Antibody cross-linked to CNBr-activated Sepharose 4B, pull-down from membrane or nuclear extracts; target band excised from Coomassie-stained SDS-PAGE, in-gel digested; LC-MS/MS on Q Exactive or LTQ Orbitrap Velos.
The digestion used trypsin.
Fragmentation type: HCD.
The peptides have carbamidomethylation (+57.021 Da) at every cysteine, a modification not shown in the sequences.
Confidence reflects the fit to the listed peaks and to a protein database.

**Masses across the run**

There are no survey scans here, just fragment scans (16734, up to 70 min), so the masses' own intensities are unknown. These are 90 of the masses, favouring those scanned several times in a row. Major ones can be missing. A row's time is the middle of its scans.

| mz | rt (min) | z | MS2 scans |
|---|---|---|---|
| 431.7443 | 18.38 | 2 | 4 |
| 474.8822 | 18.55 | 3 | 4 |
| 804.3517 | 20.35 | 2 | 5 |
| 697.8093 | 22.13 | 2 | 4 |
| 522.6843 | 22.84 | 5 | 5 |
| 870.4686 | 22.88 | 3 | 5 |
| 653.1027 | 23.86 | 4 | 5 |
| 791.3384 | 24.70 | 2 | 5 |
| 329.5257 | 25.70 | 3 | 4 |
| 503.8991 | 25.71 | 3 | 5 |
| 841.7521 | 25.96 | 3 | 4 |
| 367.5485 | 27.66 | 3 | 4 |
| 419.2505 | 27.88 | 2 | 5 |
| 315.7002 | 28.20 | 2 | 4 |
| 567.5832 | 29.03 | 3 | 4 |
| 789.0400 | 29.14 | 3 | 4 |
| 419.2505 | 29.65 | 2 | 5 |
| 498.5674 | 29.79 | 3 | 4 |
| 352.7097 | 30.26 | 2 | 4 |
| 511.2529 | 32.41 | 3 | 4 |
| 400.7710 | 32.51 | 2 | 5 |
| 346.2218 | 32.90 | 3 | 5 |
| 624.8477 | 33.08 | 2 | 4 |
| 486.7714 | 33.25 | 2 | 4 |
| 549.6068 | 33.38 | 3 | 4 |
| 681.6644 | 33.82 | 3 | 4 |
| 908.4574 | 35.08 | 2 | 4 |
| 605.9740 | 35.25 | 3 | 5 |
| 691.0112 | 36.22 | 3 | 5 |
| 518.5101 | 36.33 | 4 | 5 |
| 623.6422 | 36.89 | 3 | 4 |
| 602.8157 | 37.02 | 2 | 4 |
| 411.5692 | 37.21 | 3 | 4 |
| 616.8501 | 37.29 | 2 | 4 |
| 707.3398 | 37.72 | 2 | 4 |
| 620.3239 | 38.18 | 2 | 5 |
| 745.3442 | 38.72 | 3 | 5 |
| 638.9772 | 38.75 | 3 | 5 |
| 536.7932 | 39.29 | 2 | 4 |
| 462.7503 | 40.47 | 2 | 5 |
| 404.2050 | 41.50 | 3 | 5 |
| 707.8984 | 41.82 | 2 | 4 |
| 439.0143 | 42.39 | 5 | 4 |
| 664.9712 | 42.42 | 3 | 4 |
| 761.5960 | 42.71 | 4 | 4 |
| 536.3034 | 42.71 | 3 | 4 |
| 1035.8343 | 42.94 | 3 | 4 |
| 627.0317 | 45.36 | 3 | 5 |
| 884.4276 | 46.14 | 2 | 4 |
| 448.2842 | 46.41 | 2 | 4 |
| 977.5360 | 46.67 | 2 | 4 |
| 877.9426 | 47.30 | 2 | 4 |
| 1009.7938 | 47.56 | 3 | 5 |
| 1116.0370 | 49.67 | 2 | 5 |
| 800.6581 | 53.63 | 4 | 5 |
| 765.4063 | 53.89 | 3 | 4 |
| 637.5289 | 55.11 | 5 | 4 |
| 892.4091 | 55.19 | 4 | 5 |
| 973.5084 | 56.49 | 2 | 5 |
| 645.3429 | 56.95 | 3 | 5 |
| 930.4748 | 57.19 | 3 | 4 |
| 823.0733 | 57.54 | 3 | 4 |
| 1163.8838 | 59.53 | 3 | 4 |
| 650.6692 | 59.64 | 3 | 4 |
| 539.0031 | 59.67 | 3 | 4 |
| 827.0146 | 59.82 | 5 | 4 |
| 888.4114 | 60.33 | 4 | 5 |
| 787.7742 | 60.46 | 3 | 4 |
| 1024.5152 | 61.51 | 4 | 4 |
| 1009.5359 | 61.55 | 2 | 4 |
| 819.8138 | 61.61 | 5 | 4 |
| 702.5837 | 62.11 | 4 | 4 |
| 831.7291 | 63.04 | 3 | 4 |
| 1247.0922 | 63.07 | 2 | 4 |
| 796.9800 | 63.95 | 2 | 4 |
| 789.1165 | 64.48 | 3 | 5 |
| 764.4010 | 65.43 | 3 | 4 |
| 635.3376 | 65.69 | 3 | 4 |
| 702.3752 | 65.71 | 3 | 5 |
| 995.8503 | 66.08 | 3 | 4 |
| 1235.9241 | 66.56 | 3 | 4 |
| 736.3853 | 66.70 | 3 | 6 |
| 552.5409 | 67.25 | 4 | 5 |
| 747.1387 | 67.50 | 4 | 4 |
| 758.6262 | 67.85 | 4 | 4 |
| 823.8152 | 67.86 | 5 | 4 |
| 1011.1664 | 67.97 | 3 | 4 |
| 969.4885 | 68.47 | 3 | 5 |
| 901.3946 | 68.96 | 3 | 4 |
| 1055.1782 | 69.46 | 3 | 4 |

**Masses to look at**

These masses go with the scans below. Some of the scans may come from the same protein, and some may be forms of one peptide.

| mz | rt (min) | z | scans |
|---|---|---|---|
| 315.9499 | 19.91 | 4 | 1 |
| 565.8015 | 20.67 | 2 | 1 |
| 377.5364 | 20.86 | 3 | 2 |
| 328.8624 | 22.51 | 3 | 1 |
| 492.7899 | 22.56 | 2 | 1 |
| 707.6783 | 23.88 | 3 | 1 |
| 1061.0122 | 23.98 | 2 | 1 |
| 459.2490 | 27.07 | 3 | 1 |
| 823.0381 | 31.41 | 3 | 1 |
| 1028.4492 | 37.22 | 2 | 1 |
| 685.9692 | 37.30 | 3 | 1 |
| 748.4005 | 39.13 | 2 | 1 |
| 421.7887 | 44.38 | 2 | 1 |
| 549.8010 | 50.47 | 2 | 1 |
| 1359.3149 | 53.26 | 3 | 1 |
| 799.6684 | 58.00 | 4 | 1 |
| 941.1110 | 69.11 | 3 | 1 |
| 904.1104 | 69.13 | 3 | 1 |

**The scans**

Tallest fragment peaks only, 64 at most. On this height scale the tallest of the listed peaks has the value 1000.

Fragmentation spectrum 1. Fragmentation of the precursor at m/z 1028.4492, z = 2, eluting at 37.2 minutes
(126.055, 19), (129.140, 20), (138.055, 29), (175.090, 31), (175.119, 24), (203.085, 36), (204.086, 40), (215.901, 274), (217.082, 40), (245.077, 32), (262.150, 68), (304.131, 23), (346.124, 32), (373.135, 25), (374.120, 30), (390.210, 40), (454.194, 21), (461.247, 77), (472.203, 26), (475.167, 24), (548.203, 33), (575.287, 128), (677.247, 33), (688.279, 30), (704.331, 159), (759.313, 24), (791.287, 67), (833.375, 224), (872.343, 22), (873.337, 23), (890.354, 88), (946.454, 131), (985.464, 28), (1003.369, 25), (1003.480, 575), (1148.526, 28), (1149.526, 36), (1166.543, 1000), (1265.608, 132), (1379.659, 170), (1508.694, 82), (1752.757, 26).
Putative IDs:
  MATDEENVYGLEENAQSR, confident, 99%
Protein: GTPase IMAP family member 1 (GIMAP1, Q8WWP7, Homo sapiens)
Labelled peaks: 175.12 (y1), 262.15 (y2), 390.21 (y3), 461.25 (y4), 575.29 (y5), 704.33 (y6), 833.38 (y7), 946.45 (y8), 1003.48 (y9), 1166.54 (y10), 1265.61 (y11), 1379.66 (y12), 1508.69 (y13), 1752.76 (y15), 203.09 (b2), 304.13 (b3), 548.20 (b5), 677.25 (b6), 791.29 (b7), 890.35 (b8), 985.46 (y9-H2O), 1148.53 (y10-H2O), 1149.53 (y10-NH3), 872.34 (b8-H2O), 873.34 (b8-NH3), 175.09 (a2), 217.08 (internal-TD), 245.08 (internal-DE), 346.12 (internal-TDE), 373.14 (internal-EEN), 374.12 (internal-DEE), 472.20 (internal-EENV), 475.17 (internal-TDEE)

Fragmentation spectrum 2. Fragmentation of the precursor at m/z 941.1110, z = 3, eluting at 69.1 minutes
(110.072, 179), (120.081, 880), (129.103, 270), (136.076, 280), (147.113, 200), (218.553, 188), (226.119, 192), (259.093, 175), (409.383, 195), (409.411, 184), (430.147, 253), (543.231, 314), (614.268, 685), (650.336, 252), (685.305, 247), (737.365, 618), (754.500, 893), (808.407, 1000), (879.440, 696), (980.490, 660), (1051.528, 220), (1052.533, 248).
Putative IDs: unassigned

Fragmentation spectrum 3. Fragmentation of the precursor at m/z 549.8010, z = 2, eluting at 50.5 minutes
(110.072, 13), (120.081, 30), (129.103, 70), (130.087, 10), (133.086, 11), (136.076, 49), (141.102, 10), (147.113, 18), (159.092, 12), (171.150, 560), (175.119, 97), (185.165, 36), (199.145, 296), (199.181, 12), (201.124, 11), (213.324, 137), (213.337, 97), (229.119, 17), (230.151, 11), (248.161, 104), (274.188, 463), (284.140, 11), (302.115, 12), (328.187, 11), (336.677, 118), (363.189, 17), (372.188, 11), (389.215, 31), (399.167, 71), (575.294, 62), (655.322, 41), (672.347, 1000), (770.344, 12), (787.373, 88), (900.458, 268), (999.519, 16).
Putative IDs:
  VVLDPWDVR, confident, 99%
Protein: Signal-regulatory protein gamma (SIRPG, Q9P1W8, Homo sapiens)
Labelled peaks: 175.12 (y1), 274.19 (y2), 389.22 (y3), 575.29 (y4), 672.35 (y5), 336.68 (y5^2), 787.37 (y6), 900.46 (y7), 999.52 (y8), 199.15 (b2), 372.19 (y3-NH3), 655.32 (y5-NH3), 770.34 (y6-NH3), 171.15 (a2), 201.12 (internal-LD-CO), 229.12 (internal-LD), 284.14 (internal-PW), 302.12 (internal-WD), 328.19 (internal-VLD), 399.17 (internal-DPW), 159.09 (immonium W)

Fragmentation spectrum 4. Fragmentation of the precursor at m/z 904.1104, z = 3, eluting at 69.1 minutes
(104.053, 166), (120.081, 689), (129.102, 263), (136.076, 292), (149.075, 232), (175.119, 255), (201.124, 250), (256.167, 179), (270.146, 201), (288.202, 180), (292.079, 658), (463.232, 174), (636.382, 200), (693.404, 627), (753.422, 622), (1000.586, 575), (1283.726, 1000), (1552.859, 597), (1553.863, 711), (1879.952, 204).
Putative IDs:
  MCLDQYSM[Oxidation]LPATPWGVWEIIKR, possible, 60%
Protein: Bifunctional methylenetetrahydrofolate dehydrogenase/cyclohydrolase, mitochondrial (MTHFD2, P13995, Homo sapiens), if the peptide is right
Labelled peaks: 175.12 (y1), 1000.59 (y8), 1283.73 (y10), 1552.86 (y13), 292.08 (b2), 270.15 (internal-PAT), 104.05 (immonium M), 136.08 (immonium Y), 1553.86 (y13 iso1)

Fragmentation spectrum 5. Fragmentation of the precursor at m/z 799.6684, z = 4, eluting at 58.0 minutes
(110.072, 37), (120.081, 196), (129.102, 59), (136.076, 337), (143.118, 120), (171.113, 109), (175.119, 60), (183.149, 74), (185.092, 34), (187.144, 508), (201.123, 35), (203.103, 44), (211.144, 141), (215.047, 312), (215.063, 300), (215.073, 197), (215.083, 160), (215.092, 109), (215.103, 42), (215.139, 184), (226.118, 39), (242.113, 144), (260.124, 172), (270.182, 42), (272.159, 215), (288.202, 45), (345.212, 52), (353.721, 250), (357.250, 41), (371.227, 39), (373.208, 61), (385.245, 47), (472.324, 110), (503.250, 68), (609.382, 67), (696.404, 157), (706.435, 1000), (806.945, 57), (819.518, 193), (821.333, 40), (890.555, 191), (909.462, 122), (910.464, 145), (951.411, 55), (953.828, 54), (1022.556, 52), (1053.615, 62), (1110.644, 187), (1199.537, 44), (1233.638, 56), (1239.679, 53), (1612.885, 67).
Putative IDs:
  TTGIVMDSGDGVTHIVPIYEGYALPHAILR, probable, 90%
Protein: Beta-actin-like protein 2 (ACTBL2, Q562R1, Homo sapiens)
Labelled peaks: 175.12 (y1), 288.20 (y2), 472.32 (y4), 609.38 (y5), 706.44 (y6), 353.72 (y6^2), 819.52 (y7), 890.56 (y8), 1053.62 (y9), 1110.64 (y10), 1239.68 (y11), 1612.89 (y14), 806.95 (y14^2), 203.10 (b2), 260.12 (b3), 373.21 (b4), 185.09 (b2-H2O), 242.11 (b3-H2O), 345.21 (a4), 143.12 (internal-GI-CO), 171.11 (internal-GI), 183.15 (internal-PI-CO), 201.12 (internal-VT), 211.14 (internal-PI), 270.18 (internal-GIV), 272.16 (internal-TGI), 371.23 (internal-TGIV), 503.25 (internal-PIYE), 110.07 (immonium H), 136.08 (immonium Y)

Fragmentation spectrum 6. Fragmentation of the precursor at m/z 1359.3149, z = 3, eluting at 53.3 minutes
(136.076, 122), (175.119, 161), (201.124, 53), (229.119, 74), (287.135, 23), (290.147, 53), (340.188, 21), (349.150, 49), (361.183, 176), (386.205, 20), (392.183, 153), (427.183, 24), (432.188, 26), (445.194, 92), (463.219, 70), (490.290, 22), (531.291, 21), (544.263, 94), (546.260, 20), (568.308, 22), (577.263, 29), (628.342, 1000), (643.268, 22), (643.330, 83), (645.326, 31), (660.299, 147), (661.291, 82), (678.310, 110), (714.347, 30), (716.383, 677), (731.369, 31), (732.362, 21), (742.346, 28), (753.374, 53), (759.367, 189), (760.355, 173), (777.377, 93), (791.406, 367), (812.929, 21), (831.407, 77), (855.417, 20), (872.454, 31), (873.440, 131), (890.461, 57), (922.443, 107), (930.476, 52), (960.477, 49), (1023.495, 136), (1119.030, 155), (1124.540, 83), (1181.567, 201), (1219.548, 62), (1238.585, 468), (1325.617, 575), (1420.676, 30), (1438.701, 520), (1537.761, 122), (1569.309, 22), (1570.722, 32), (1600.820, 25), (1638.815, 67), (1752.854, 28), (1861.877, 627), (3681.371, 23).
Putative IDs:
  YNDALTLFQDILHSGGTPSMPIYNSMMRSLCRMQK, possible, 60%
Protein: Pentatricopeptide repeat-containing protein (At1g79540, A0A3L6EG32, Zea mays), if the peptide is right
Labelled peaks: 922.44 (y7), 714.35 (y11^2), 1023.50 (y16^2), 577.26 (b5), 678.31 (b6), 791.41 (b7), 1181.57 (b10), 873.44 (b16^2), 660.30 (b6-H2O), 661.29 (b6-NH3), 136.08 (immonium Y)

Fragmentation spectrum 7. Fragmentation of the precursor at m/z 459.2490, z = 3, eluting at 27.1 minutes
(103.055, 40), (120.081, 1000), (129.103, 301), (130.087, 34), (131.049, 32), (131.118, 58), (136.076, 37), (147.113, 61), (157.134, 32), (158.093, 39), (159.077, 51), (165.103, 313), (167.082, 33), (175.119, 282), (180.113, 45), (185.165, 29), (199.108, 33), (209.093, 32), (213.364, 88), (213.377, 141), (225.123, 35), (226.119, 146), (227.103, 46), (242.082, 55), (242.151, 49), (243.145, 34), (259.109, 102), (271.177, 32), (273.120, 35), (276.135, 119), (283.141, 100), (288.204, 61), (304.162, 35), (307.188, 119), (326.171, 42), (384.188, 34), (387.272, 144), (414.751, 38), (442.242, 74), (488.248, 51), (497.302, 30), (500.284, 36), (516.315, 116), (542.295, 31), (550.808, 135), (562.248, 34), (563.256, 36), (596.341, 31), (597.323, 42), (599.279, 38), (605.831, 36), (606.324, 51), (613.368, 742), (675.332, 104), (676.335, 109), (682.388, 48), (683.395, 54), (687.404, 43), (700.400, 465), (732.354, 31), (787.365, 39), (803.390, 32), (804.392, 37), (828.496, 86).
Putative IDs:
  FQTGNKSPEVLR, confident, 99%
Protein: Chloride channel CLIC-like protein 1 (CLCC1, Q96S66, Homo sapiens)
Labelled peaks: 175.12 (y1), 288.20 (y2), 387.27 (y3), 516.32 (y4), 613.37 (y5), 307.19 (y5^2), 700.40 (y6), 828.50 (y7), 414.75 (y7^2), 500.28 (y9^2), 550.81 (y10^2), 276.14 (b2), 158.09 (y1-NH3), 271.18 (y2-NH3), 596.34 (y5-NH3), 682.39 (y6-H2O), 542.30 (y10-NH3^2), 605.83 (y11-H2O^2), 606.32 (y11-NH3^2), 259.11 (b2-NH3), 159.08 (internal-TG), 199.11 (internal-PE-CO), 209.09 (internal-PE-H2O), 227.10 (internal-PE), 243.15 (internal-NK), 273.12 (internal-TGN), 326.17 (internal-PEV), 120.08 (immonium F)

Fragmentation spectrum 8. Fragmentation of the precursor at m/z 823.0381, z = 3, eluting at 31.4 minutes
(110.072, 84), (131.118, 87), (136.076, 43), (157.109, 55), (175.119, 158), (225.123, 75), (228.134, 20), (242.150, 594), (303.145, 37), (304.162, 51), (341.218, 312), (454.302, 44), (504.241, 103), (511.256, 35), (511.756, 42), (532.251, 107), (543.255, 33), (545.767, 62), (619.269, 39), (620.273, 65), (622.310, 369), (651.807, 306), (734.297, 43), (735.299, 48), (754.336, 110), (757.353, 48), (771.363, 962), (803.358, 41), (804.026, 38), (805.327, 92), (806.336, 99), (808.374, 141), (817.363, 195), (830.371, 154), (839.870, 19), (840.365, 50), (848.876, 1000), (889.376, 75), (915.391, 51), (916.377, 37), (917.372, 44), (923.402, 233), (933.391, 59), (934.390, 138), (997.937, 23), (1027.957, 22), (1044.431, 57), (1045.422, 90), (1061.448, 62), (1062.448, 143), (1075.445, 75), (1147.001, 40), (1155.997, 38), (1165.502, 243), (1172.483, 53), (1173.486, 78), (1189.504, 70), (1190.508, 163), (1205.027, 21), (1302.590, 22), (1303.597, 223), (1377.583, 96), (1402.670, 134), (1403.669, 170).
Putative IDs:
  RQEEIDYRPDGGAGDADFHYR, probable, 90%
Protein: Chloride channel CLIC-like protein 1 (CLCC1, Q96S66, Homo sapiens)
Labelled peaks: 175.12 (y1), 622.31 (y4), 808.37 (y6), 923.40 (y7), 1165.50 (y11), 1377.58 (y13), 848.88 (y15^2), 1156.00 (y20^2), 543.26 (b4), 771.36 (b6), 545.77 (b8^2), 651.81 (b10^2), 830.37 (b15^2), 1147.00 (b20^2), 157.11 (y1-H2O), 303.15 (y4-NH3^2), 839.87 (y15-H2O^2), 840.37 (y15-NH3^2), 754.34 (b6-NH3), 817.36 (prec-NH3^3), 532.25 (internal-DYRP), 110.07 (immonium H), 136.08 (immonium Y)

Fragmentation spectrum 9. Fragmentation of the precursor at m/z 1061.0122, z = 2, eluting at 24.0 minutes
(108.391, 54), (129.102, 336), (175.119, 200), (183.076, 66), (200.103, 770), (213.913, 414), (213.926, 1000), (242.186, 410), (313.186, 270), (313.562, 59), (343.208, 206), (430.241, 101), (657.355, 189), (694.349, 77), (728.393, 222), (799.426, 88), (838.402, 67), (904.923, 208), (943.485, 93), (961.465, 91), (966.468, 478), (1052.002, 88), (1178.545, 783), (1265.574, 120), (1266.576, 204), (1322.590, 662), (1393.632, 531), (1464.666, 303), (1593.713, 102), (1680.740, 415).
Putative IDs:
  AQLKSEAAGSPDQGSTYSPAR, confident, 99%
Protein: Chloride channel CLIC-like protein 1 (CLCC1, Q96S66, Homo sapiens)
Labelled peaks: 175.12 (y1), 343.21 (y3), 430.24 (y4), 694.35 (y6), 838.40 (y8), 966.47 (y9), 1178.55 (y11), 1265.57 (y12), 1322.59 (y13), 1393.63 (y14), 1464.67 (y15), 1593.71 (y16), 1680.74 (y17), 904.92 (y18^2), 961.47 (y19^2), 200.10 (b2), 313.19 (b3), 657.36 (b6), 728.39 (b7), 799.43 (b8), 943.49 (b10), 183.08 (b2-NH3), 1052.00 (prec-H2O^2), 242.19 (internal-LK)

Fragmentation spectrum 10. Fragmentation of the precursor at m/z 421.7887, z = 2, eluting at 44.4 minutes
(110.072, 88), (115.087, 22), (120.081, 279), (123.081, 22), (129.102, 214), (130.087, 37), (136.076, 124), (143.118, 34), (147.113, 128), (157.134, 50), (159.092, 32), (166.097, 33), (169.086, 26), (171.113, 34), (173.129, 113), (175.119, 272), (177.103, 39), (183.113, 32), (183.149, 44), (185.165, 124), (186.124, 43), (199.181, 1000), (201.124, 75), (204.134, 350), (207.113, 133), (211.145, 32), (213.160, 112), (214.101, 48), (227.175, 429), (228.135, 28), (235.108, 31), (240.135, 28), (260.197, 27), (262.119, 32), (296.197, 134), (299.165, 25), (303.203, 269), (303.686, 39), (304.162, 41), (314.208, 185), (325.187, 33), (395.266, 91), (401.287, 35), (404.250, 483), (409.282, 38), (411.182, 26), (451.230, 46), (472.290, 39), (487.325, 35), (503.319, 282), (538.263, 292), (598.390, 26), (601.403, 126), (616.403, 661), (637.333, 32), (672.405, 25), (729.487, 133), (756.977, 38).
Putative IDs:
  LLLVTVGK, confident, 99%
Protein: Signal-regulatory protein gamma (SIRPG, Q9P1W8, Homo sapiens)
Labelled peaks: 147.11 (y1), 204.13 (y2), 303.20 (y3), 404.25 (y4), 503.32 (y5), 616.40 (y6), 729.49 (y7), 227.18 (b2), 129.10 (y1-H2O), 130.09 (y1-NH3), 186.12 (y2-H2O), 598.39 (y6-H2O), 199.18 (a2), 173.13 (internal-VT-CO), 183.11 (internal-VT-H2O), 185.17 (internal-LV-CO), 201.12 (internal-VT), 213.16 (internal-LV), 296.20 (internal-LVT-H2O), 314.21 (internal-LVT)

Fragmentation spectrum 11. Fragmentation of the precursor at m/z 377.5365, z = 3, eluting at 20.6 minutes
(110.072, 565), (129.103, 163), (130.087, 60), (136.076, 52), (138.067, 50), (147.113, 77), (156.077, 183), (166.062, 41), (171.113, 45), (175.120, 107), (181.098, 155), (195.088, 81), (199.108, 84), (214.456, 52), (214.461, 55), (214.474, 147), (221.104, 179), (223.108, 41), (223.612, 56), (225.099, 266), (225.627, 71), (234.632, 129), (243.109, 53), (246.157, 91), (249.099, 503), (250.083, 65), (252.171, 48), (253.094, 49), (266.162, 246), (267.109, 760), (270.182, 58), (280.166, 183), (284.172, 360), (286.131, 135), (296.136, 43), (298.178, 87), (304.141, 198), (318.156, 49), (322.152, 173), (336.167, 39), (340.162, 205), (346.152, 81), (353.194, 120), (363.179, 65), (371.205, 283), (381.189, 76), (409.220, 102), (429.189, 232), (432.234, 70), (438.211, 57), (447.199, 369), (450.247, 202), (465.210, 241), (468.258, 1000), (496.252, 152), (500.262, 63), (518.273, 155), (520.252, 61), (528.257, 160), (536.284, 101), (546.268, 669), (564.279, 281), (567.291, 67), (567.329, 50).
Putative IDs:
  EHPTVVPSHK, confident, 99%
Protein: Chloride channel CLIC-like protein 1 (CLCC1, Q96S66, Homo sapiens)
Labelled peaks: 147.11 (y1), 284.17 (y2), 371.21 (y3), 468.26 (y4), 234.63 (y4^2), 567.33 (y5), 267.11 (b2), 465.21 (b4), 564.28 (b5), 129.10 (y1-H2O), 130.09 (y1-NH3), 266.16 (y2-H2O), 353.19 (y3-H2O), 450.25 (y4-H2O), 225.63 (y4-H2O^2), 249.10 (b2-H2O), 346.15 (b3-H2O), 447.20 (b4-H2O), 546.27 (b5-H2O), 336.17 (a3), 536.28 (a5), 171.11 (internal-PT-CO), 181.10 (internal-PT-H2O), 199.11 (internal-PT), 225.10 (internal-SH), 280.17 (internal-PTV-H2O), 298.18 (internal-PTV), 304.14 (internal-PSH-H2O), 322.15 (internal-PSH), 110.07 (immonium H)
Likely interfering peptide: GHTAAEASYAR, 3+, precursor 378.52. Ions: 175.12 (y1), 195.09 (b2), 246.16 (y2), 296.14 (b3), 409.22 (y3), 438.21 (b5), 496.25 (y4), 567.29 (y5)

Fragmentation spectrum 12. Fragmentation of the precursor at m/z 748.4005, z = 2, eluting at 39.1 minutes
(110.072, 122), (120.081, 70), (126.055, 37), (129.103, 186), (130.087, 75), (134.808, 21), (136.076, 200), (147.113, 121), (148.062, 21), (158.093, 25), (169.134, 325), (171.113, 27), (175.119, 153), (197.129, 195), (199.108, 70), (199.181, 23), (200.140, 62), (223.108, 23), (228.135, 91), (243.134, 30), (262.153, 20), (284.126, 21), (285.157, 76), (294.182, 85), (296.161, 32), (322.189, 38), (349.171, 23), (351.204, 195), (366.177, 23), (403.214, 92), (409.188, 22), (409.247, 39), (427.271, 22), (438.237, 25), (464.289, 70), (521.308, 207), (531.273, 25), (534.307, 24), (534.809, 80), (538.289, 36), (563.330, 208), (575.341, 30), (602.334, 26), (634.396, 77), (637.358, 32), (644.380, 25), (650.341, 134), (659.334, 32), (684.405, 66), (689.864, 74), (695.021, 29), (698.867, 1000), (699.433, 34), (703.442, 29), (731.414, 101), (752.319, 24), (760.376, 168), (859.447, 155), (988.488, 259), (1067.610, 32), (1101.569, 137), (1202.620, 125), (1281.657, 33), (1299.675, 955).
Putative IDs:
  VPPTLEVTQQPMR, confident, 99%
Protein: Signal-regulatory protein gamma (SIRPG, Q9P1W8, Homo sapiens) (or a close relative)
Labelled peaks: 175.12 (y1), 403.21 (y3), 531.27 (y4), 659.33 (y5), 760.38 (y6), 859.45 (y7), 988.49 (y8), 1101.57 (y9), 1202.62 (y10), 1299.68 (y11), 650.34 (y11^2), 698.87 (y12^2), 197.13 (b2), 294.18 (b3), 637.36 (b6), 158.09 (y1-NH3), 1281.66 (y11-H2O), 689.86 (y12-H2O^2), 169.13 (a2), 171.11 (internal-PT-CO), 199.11 (internal-PT), 243.13 (internal-LE), 296.16 (internal-PPT), 409.25 (internal-PPTL), 538.29 (internal-PPTLE)

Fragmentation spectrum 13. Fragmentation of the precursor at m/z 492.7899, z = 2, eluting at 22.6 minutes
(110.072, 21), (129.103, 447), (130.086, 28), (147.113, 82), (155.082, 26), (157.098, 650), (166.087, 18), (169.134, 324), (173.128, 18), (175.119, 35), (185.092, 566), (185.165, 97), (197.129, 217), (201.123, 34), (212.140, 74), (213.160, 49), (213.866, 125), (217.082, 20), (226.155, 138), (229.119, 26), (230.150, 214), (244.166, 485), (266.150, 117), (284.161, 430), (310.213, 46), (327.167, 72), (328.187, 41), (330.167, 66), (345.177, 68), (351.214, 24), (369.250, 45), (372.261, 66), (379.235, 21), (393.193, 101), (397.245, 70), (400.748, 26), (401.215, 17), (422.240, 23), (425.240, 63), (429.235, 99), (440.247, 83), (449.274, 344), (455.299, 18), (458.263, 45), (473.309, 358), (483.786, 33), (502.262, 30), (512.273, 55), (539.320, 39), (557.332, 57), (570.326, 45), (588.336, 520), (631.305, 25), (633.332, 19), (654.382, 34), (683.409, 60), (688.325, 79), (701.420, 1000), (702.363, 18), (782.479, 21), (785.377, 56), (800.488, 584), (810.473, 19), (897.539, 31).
Putative IDs:
  SPVLDTKPK, confident, 99%
Protein: Chloride channel CLIC-like protein 1 (CLCC1, Q96S66, Homo sapiens)
Labelled peaks: 147.11 (y1), 244.17 (y2), 372.26 (y3), 473.31 (y4), 588.34 (y5), 701.42 (y6), 351.21 (y6^2), 800.49 (y7), 400.75 (y7^2), 897.54 (y8), 449.27 (y8^2), 185.09 (b2), 284.16 (b3), 397.25 (b4), 512.27 (b5), 129.10 (y1-H2O), 130.09 (y1-NH3), 226.16 (y2-H2O), 455.30 (y4-H2O), 570.33 (y5-H2O), 683.41 (y6-H2O), 782.48 (y7-H2O), 266.15 (b3-H2O), 379.24 (b4-H2O), 157.10 (a2), 369.25 (a4), 483.79 (prec-H2O^2), 169.13 (internal-PV-CO), 185.17 (internal-VL-CO), 197.13 (internal-PV), 201.12 (internal-LD-CO), 212.14 (internal-TK-H2O), 213.16 (internal-VL), 217.08 (internal-DT), 229.12 (internal-LD), 230.15 (internal-TK), 310.21 (internal-PVL), 327.17 (internal-DTK-H2O), 328.19 (internal-VLD), 330.17 (internal-LDT), 345.18 (internal-DTK), 425.24 (internal-PVLD), 429.24 (internal-VLDT), 458.26 (internal-LDTK), 654.38 (internal-PVLDTK)

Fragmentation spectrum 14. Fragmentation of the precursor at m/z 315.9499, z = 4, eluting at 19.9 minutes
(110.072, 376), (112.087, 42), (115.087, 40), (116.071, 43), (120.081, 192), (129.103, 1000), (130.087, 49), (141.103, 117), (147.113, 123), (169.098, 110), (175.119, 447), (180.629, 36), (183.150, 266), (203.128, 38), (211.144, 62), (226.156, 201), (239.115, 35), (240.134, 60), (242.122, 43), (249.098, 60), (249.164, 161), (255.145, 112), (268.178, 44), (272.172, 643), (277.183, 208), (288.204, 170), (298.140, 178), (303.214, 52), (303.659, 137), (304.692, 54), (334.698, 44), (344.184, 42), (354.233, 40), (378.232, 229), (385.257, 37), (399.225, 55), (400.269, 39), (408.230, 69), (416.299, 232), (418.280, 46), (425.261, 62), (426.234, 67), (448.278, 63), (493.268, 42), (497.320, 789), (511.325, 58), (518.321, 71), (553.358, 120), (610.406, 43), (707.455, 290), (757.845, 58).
Putative IDs:
  KPAEKPLPKPR, confident, 99%
Protein: Hepatoma-derived growth factor-related protein 2 (HDGFL2, Q7Z4V5, Homo sapiens)
Labelled peaks: 175.12 (y1), 272.17 (y2), 400.27 (y3), 497.32 (y4), 249.16 (y4^2), 610.41 (y5), 707.46 (y6), 354.23 (y6^2), 418.28 (y7^2), 518.32 (y9^2), 378.23 (y10^3), 226.16 (b2), 426.23 (b4), 255.15 (y2-NH3), 141.10 (internal-PA-CO), 169.10 (internal-PA), 183.15 (internal-PL-CO), 211.14 (internal-PL), 298.14 (internal-PAE), 112.09 (immonium R-NH3)

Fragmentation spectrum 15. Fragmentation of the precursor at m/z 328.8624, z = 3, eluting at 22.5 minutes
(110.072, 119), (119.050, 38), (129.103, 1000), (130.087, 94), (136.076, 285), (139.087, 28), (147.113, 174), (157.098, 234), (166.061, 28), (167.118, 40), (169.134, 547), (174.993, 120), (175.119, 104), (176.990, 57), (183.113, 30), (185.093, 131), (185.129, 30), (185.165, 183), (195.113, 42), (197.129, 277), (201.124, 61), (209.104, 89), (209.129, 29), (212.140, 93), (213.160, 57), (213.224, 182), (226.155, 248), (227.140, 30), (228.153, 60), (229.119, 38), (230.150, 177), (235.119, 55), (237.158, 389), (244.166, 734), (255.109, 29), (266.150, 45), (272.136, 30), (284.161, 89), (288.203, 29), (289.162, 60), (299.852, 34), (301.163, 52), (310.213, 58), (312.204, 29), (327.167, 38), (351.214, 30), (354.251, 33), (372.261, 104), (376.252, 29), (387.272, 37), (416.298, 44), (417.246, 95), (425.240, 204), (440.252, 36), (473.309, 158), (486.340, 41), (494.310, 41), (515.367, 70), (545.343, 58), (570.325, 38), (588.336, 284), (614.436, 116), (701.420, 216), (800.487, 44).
Same neutral mass as scan 13, in a different charge state and at about the same time. Recurring here: that scan's y1, y2, y3, y4, y5, y6, y6^2 and y7.
Putative IDs:
  SPVLDTKPK, confident, 99%
Protein: Chloride channel CLIC-like protein 1 (CLCC1, Q96S66, Homo sapiens)
Labelled peaks: 147.11 (y1), 244.17 (y2), 372.26 (y3), 473.31 (y4), 237.16 (y4^2), 588.34 (y5), 701.42 (y6), 351.21 (y6^2), 800.49 (y7), 299.85 (y8^3), 185.09 (b2), 284.16 (b3), 129.10 (y1-H2O), 130.09 (y1-NH3), 226.16 (y2-H2O), 227.14 (y2-NH3), 354.25 (y3-H2O), 228.15 (y4-H2O^2), 570.33 (y5-H2O), 266.15 (b3-H2O), 157.10 (a2), 310.21 (internal-PVL), 425.24 (internal-PVLD)

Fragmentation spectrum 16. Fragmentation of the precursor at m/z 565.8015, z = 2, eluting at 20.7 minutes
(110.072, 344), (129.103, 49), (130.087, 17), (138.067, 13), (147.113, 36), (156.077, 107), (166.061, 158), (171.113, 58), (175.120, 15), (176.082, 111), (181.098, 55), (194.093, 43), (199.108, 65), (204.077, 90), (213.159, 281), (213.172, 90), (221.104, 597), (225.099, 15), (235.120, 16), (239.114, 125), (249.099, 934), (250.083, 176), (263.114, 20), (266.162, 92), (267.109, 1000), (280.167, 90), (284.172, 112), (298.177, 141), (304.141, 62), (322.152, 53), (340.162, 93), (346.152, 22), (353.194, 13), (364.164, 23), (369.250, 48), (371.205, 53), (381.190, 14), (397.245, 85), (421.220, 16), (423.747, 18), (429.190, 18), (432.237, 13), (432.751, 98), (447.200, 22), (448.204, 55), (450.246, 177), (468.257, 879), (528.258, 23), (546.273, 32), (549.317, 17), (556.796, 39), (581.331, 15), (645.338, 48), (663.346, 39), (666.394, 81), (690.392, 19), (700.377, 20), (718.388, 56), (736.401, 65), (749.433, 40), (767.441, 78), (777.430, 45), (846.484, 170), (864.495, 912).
The same neutral mass as scan 11, at another charge and at about the same time. The peaks in common include scan 11's b2, y1, y2, y3 and y4.
Putative IDs:
  EHPTVVPSHK, confident, 99%
Protein: Chloride channel CLIC-like protein 1 (CLCC1, Q96S66, Homo sapiens)
Labelled peaks: 147.11 (y1), 284.17 (y2), 371.21 (y3), 468.26 (y4), 666.39 (y6), 767.44 (y7), 864.50 (y8), 432.75 (y8^2), 267.11 (b2), 364.16 (b3), 663.35 (b6), 129.10 (y1-H2O), 130.09 (y1-NH3), 266.16 (y2-H2O), 353.19 (y3-H2O), 450.25 (y4-H2O), 549.32 (y5-H2O), 749.43 (y7-H2O), 846.48 (y8-H2O), 423.75 (y8-H2O^2), 249.10 (b2-H2O), 346.15 (b3-H2O), 447.20 (b4-H2O), 546.27 (b5-H2O), 645.34 (b6-H2O), 239.11 (a2), 556.80 (prec-H2O^2), 171.11 (internal-PT-CO), 181.10 (internal-PT-H2O), 199.11 (internal-PT), 225.10 (internal-SH), 235.12 (internal-HP), 280.17 (internal-PTV-H2O), 298.18 (internal-PTV), 304.14 (internal-PSH-H2O), 322.15 (internal-PSH), 397.25 (internal-PTVV), 421.22 (internal-VPSH), 581.33 (internal-PTVVPS), 110.07 (immonium H)

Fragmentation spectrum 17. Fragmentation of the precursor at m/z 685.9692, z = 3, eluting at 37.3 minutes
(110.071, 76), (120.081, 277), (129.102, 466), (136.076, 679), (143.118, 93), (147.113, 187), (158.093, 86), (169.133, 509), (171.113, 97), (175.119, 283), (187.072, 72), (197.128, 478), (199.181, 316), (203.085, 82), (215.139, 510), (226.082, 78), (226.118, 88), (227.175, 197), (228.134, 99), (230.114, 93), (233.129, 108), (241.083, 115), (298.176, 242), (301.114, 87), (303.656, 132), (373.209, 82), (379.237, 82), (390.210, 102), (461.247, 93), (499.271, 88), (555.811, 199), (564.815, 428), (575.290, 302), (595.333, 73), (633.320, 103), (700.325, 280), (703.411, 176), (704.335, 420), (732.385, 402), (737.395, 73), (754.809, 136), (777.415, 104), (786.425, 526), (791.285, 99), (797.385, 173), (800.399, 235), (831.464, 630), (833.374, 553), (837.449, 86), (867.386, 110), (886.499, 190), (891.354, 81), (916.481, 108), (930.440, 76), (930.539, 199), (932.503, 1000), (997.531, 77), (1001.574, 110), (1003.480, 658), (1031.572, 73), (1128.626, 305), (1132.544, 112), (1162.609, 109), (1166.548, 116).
The same neutral mass as scan 1, at another charge and at about the same time. Shared peaks include scan 1's y1, y3, y4, y5, y6, y7, y9 and y10.
Putative IDs:
  MATDEENVYGLEENAQSR, confident, 99%
Protein: GTPase IMAP family member 1 (GIMAP1, Q8WWP7, Homo sapiens)
Labelled peaks: 175.12 (y1), 390.21 (y3), 461.25 (y4), 575.29 (y5), 704.34 (y6), 833.37 (y7), 1003.48 (y9), 1166.55 (y10), 203.09 (b2), 791.29 (b7), 158.09 (y1-NH3), 136.08 (immonium Y)

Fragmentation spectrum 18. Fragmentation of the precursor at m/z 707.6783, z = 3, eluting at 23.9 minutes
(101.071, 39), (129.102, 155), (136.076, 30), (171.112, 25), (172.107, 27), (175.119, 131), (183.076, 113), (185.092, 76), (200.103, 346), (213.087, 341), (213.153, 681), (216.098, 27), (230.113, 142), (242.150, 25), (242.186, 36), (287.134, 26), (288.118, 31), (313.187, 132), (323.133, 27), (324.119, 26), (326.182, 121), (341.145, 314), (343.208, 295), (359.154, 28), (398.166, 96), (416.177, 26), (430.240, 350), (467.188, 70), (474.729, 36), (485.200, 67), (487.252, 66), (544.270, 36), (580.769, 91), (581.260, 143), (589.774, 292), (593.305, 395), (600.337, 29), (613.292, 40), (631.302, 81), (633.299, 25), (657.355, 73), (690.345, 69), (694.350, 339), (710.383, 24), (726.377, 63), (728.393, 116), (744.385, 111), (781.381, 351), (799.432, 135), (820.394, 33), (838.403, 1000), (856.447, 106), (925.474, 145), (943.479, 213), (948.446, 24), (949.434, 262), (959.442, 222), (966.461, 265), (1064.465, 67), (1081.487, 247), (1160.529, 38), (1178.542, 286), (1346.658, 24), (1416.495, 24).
The same neutral mass as scan 9, at another charge and at about the same time. Recurring here: scan 9's b10, y1, y3, y4, y6, y8, y9 and y11.
Putative IDs:
  AQLKSEAAGSPDQGSTYSPAR, confident, 99%
Protein: Chloride channel CLIC-like protein 1 (CLCC1, Q96S66, Homo sapiens)
Labelled peaks: 175.12 (y1), 343.21 (y3), 172.11 (y3^2), 430.24 (y4), 593.31 (y5), 694.35 (y6), 781.38 (y7), 838.40 (y8), 966.46 (y9), 1081.49 (y10), 1178.54 (y11), 589.77 (y11^2), 200.10 (b2), 313.19 (b3), 657.36 (b6), 728.39 (b7), 799.43 (b8), 856.45 (b9), 943.48 (b10), 326.18 (y3-NH3), 820.39 (y8-H2O), 948.45 (y9-H2O), 949.43 (y9-NH3), 474.73 (y9-H2O^2), 1064.47 (y10-NH3), 1160.53 (y11-H2O), 580.77 (y11-H2O^2), 581.26 (y11-NH3^2), 183.08 (b2-NH3), 710.38 (b7-H2O), 925.47 (b10-H2O), 185.09 (internal-SP), 213.09 (internal-PD), 216.10 (internal-AGS), 242.15 (internal-QL), 242.19 (internal-LK), 287.13 (internal-AAGS), 288.12 (internal-SEA), 341.15 (internal-PDQ), 359.15 (internal-SEAA), 398.17 (internal-PDQG), 485.20 (internal-PDQGS), 101.07 (immonium Q), 136.08 (immonium Y)

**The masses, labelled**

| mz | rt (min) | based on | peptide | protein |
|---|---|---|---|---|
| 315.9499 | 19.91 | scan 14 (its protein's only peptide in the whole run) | KPAEKPLPKPR | HDGFL2 (rests on one peptide) |
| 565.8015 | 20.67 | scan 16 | EHPTVVPSHK | CLCC1 |
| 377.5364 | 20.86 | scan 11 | EHPTVVPSHK | CLCC1 |
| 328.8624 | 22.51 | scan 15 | SPVLDTKPK | CLCC1 |
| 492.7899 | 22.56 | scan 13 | SPVLDTKPK | CLCC1 |
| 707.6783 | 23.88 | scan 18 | AQLKSEAAGSPDQGSTYSPAR | CLCC1 |
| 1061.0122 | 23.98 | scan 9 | AQLKSEAAGSPDQGSTYSPAR | CLCC1 |
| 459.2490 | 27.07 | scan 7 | FQTGNKSPEVLR | CLCC1 |
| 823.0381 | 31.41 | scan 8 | RQEEIDYRPDGGAGDADFHYR | CLCC1 |
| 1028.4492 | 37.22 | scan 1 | MATDEENVYGLEENAQSR | GIMAP1 |
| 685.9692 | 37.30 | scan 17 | MATDEENVYGLEENAQSR | GIMAP1 |
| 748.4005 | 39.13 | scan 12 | VPPTLEVTQQPMR | SIRPG (or a close relative) |
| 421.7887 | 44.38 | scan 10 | LLLVTVGK | SIRPG |
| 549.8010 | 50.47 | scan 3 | VVLDPWDVR | SIRPG |
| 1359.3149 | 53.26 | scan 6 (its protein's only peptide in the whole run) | YNDALTLFQDILHSGGTPSMPIYNSMMRSLCRMQK (uncertain) | Pentatricopeptide repeat-containing protein (A0A3L6EG32), if the peptide is right (rests on one peptide) |
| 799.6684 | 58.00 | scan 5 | TTGIVMDSGDGVTHIVPIYEGYALPHAILR | ACTBL2 |
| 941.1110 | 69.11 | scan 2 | no label | - |
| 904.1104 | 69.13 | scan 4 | MCLDQYSM[Oxidation]LPATPWGVWEIIKR (uncertain) | MTHFD2, if the peptide is right |

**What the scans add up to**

- Scans 3, 10 and 12: 3 peptides of Signal-regulatory protein gamma (SIRPG, Q9P1W8, Homo sapiens). These scans cover residues 40-47, 213-221 and 250-262 of its 387 residues. 1 of the peptides could also come from a close relative.
- Scans 7, 8, 9, 11, 13, 15, 16 and 18: 5 peptides of Chloride channel CLIC-like protein 1 (CLCC1, Q96S66, Homo sapiens). These scans cover residues 381-401, 432-443, 454-472 and 515-535 of its 551 residues.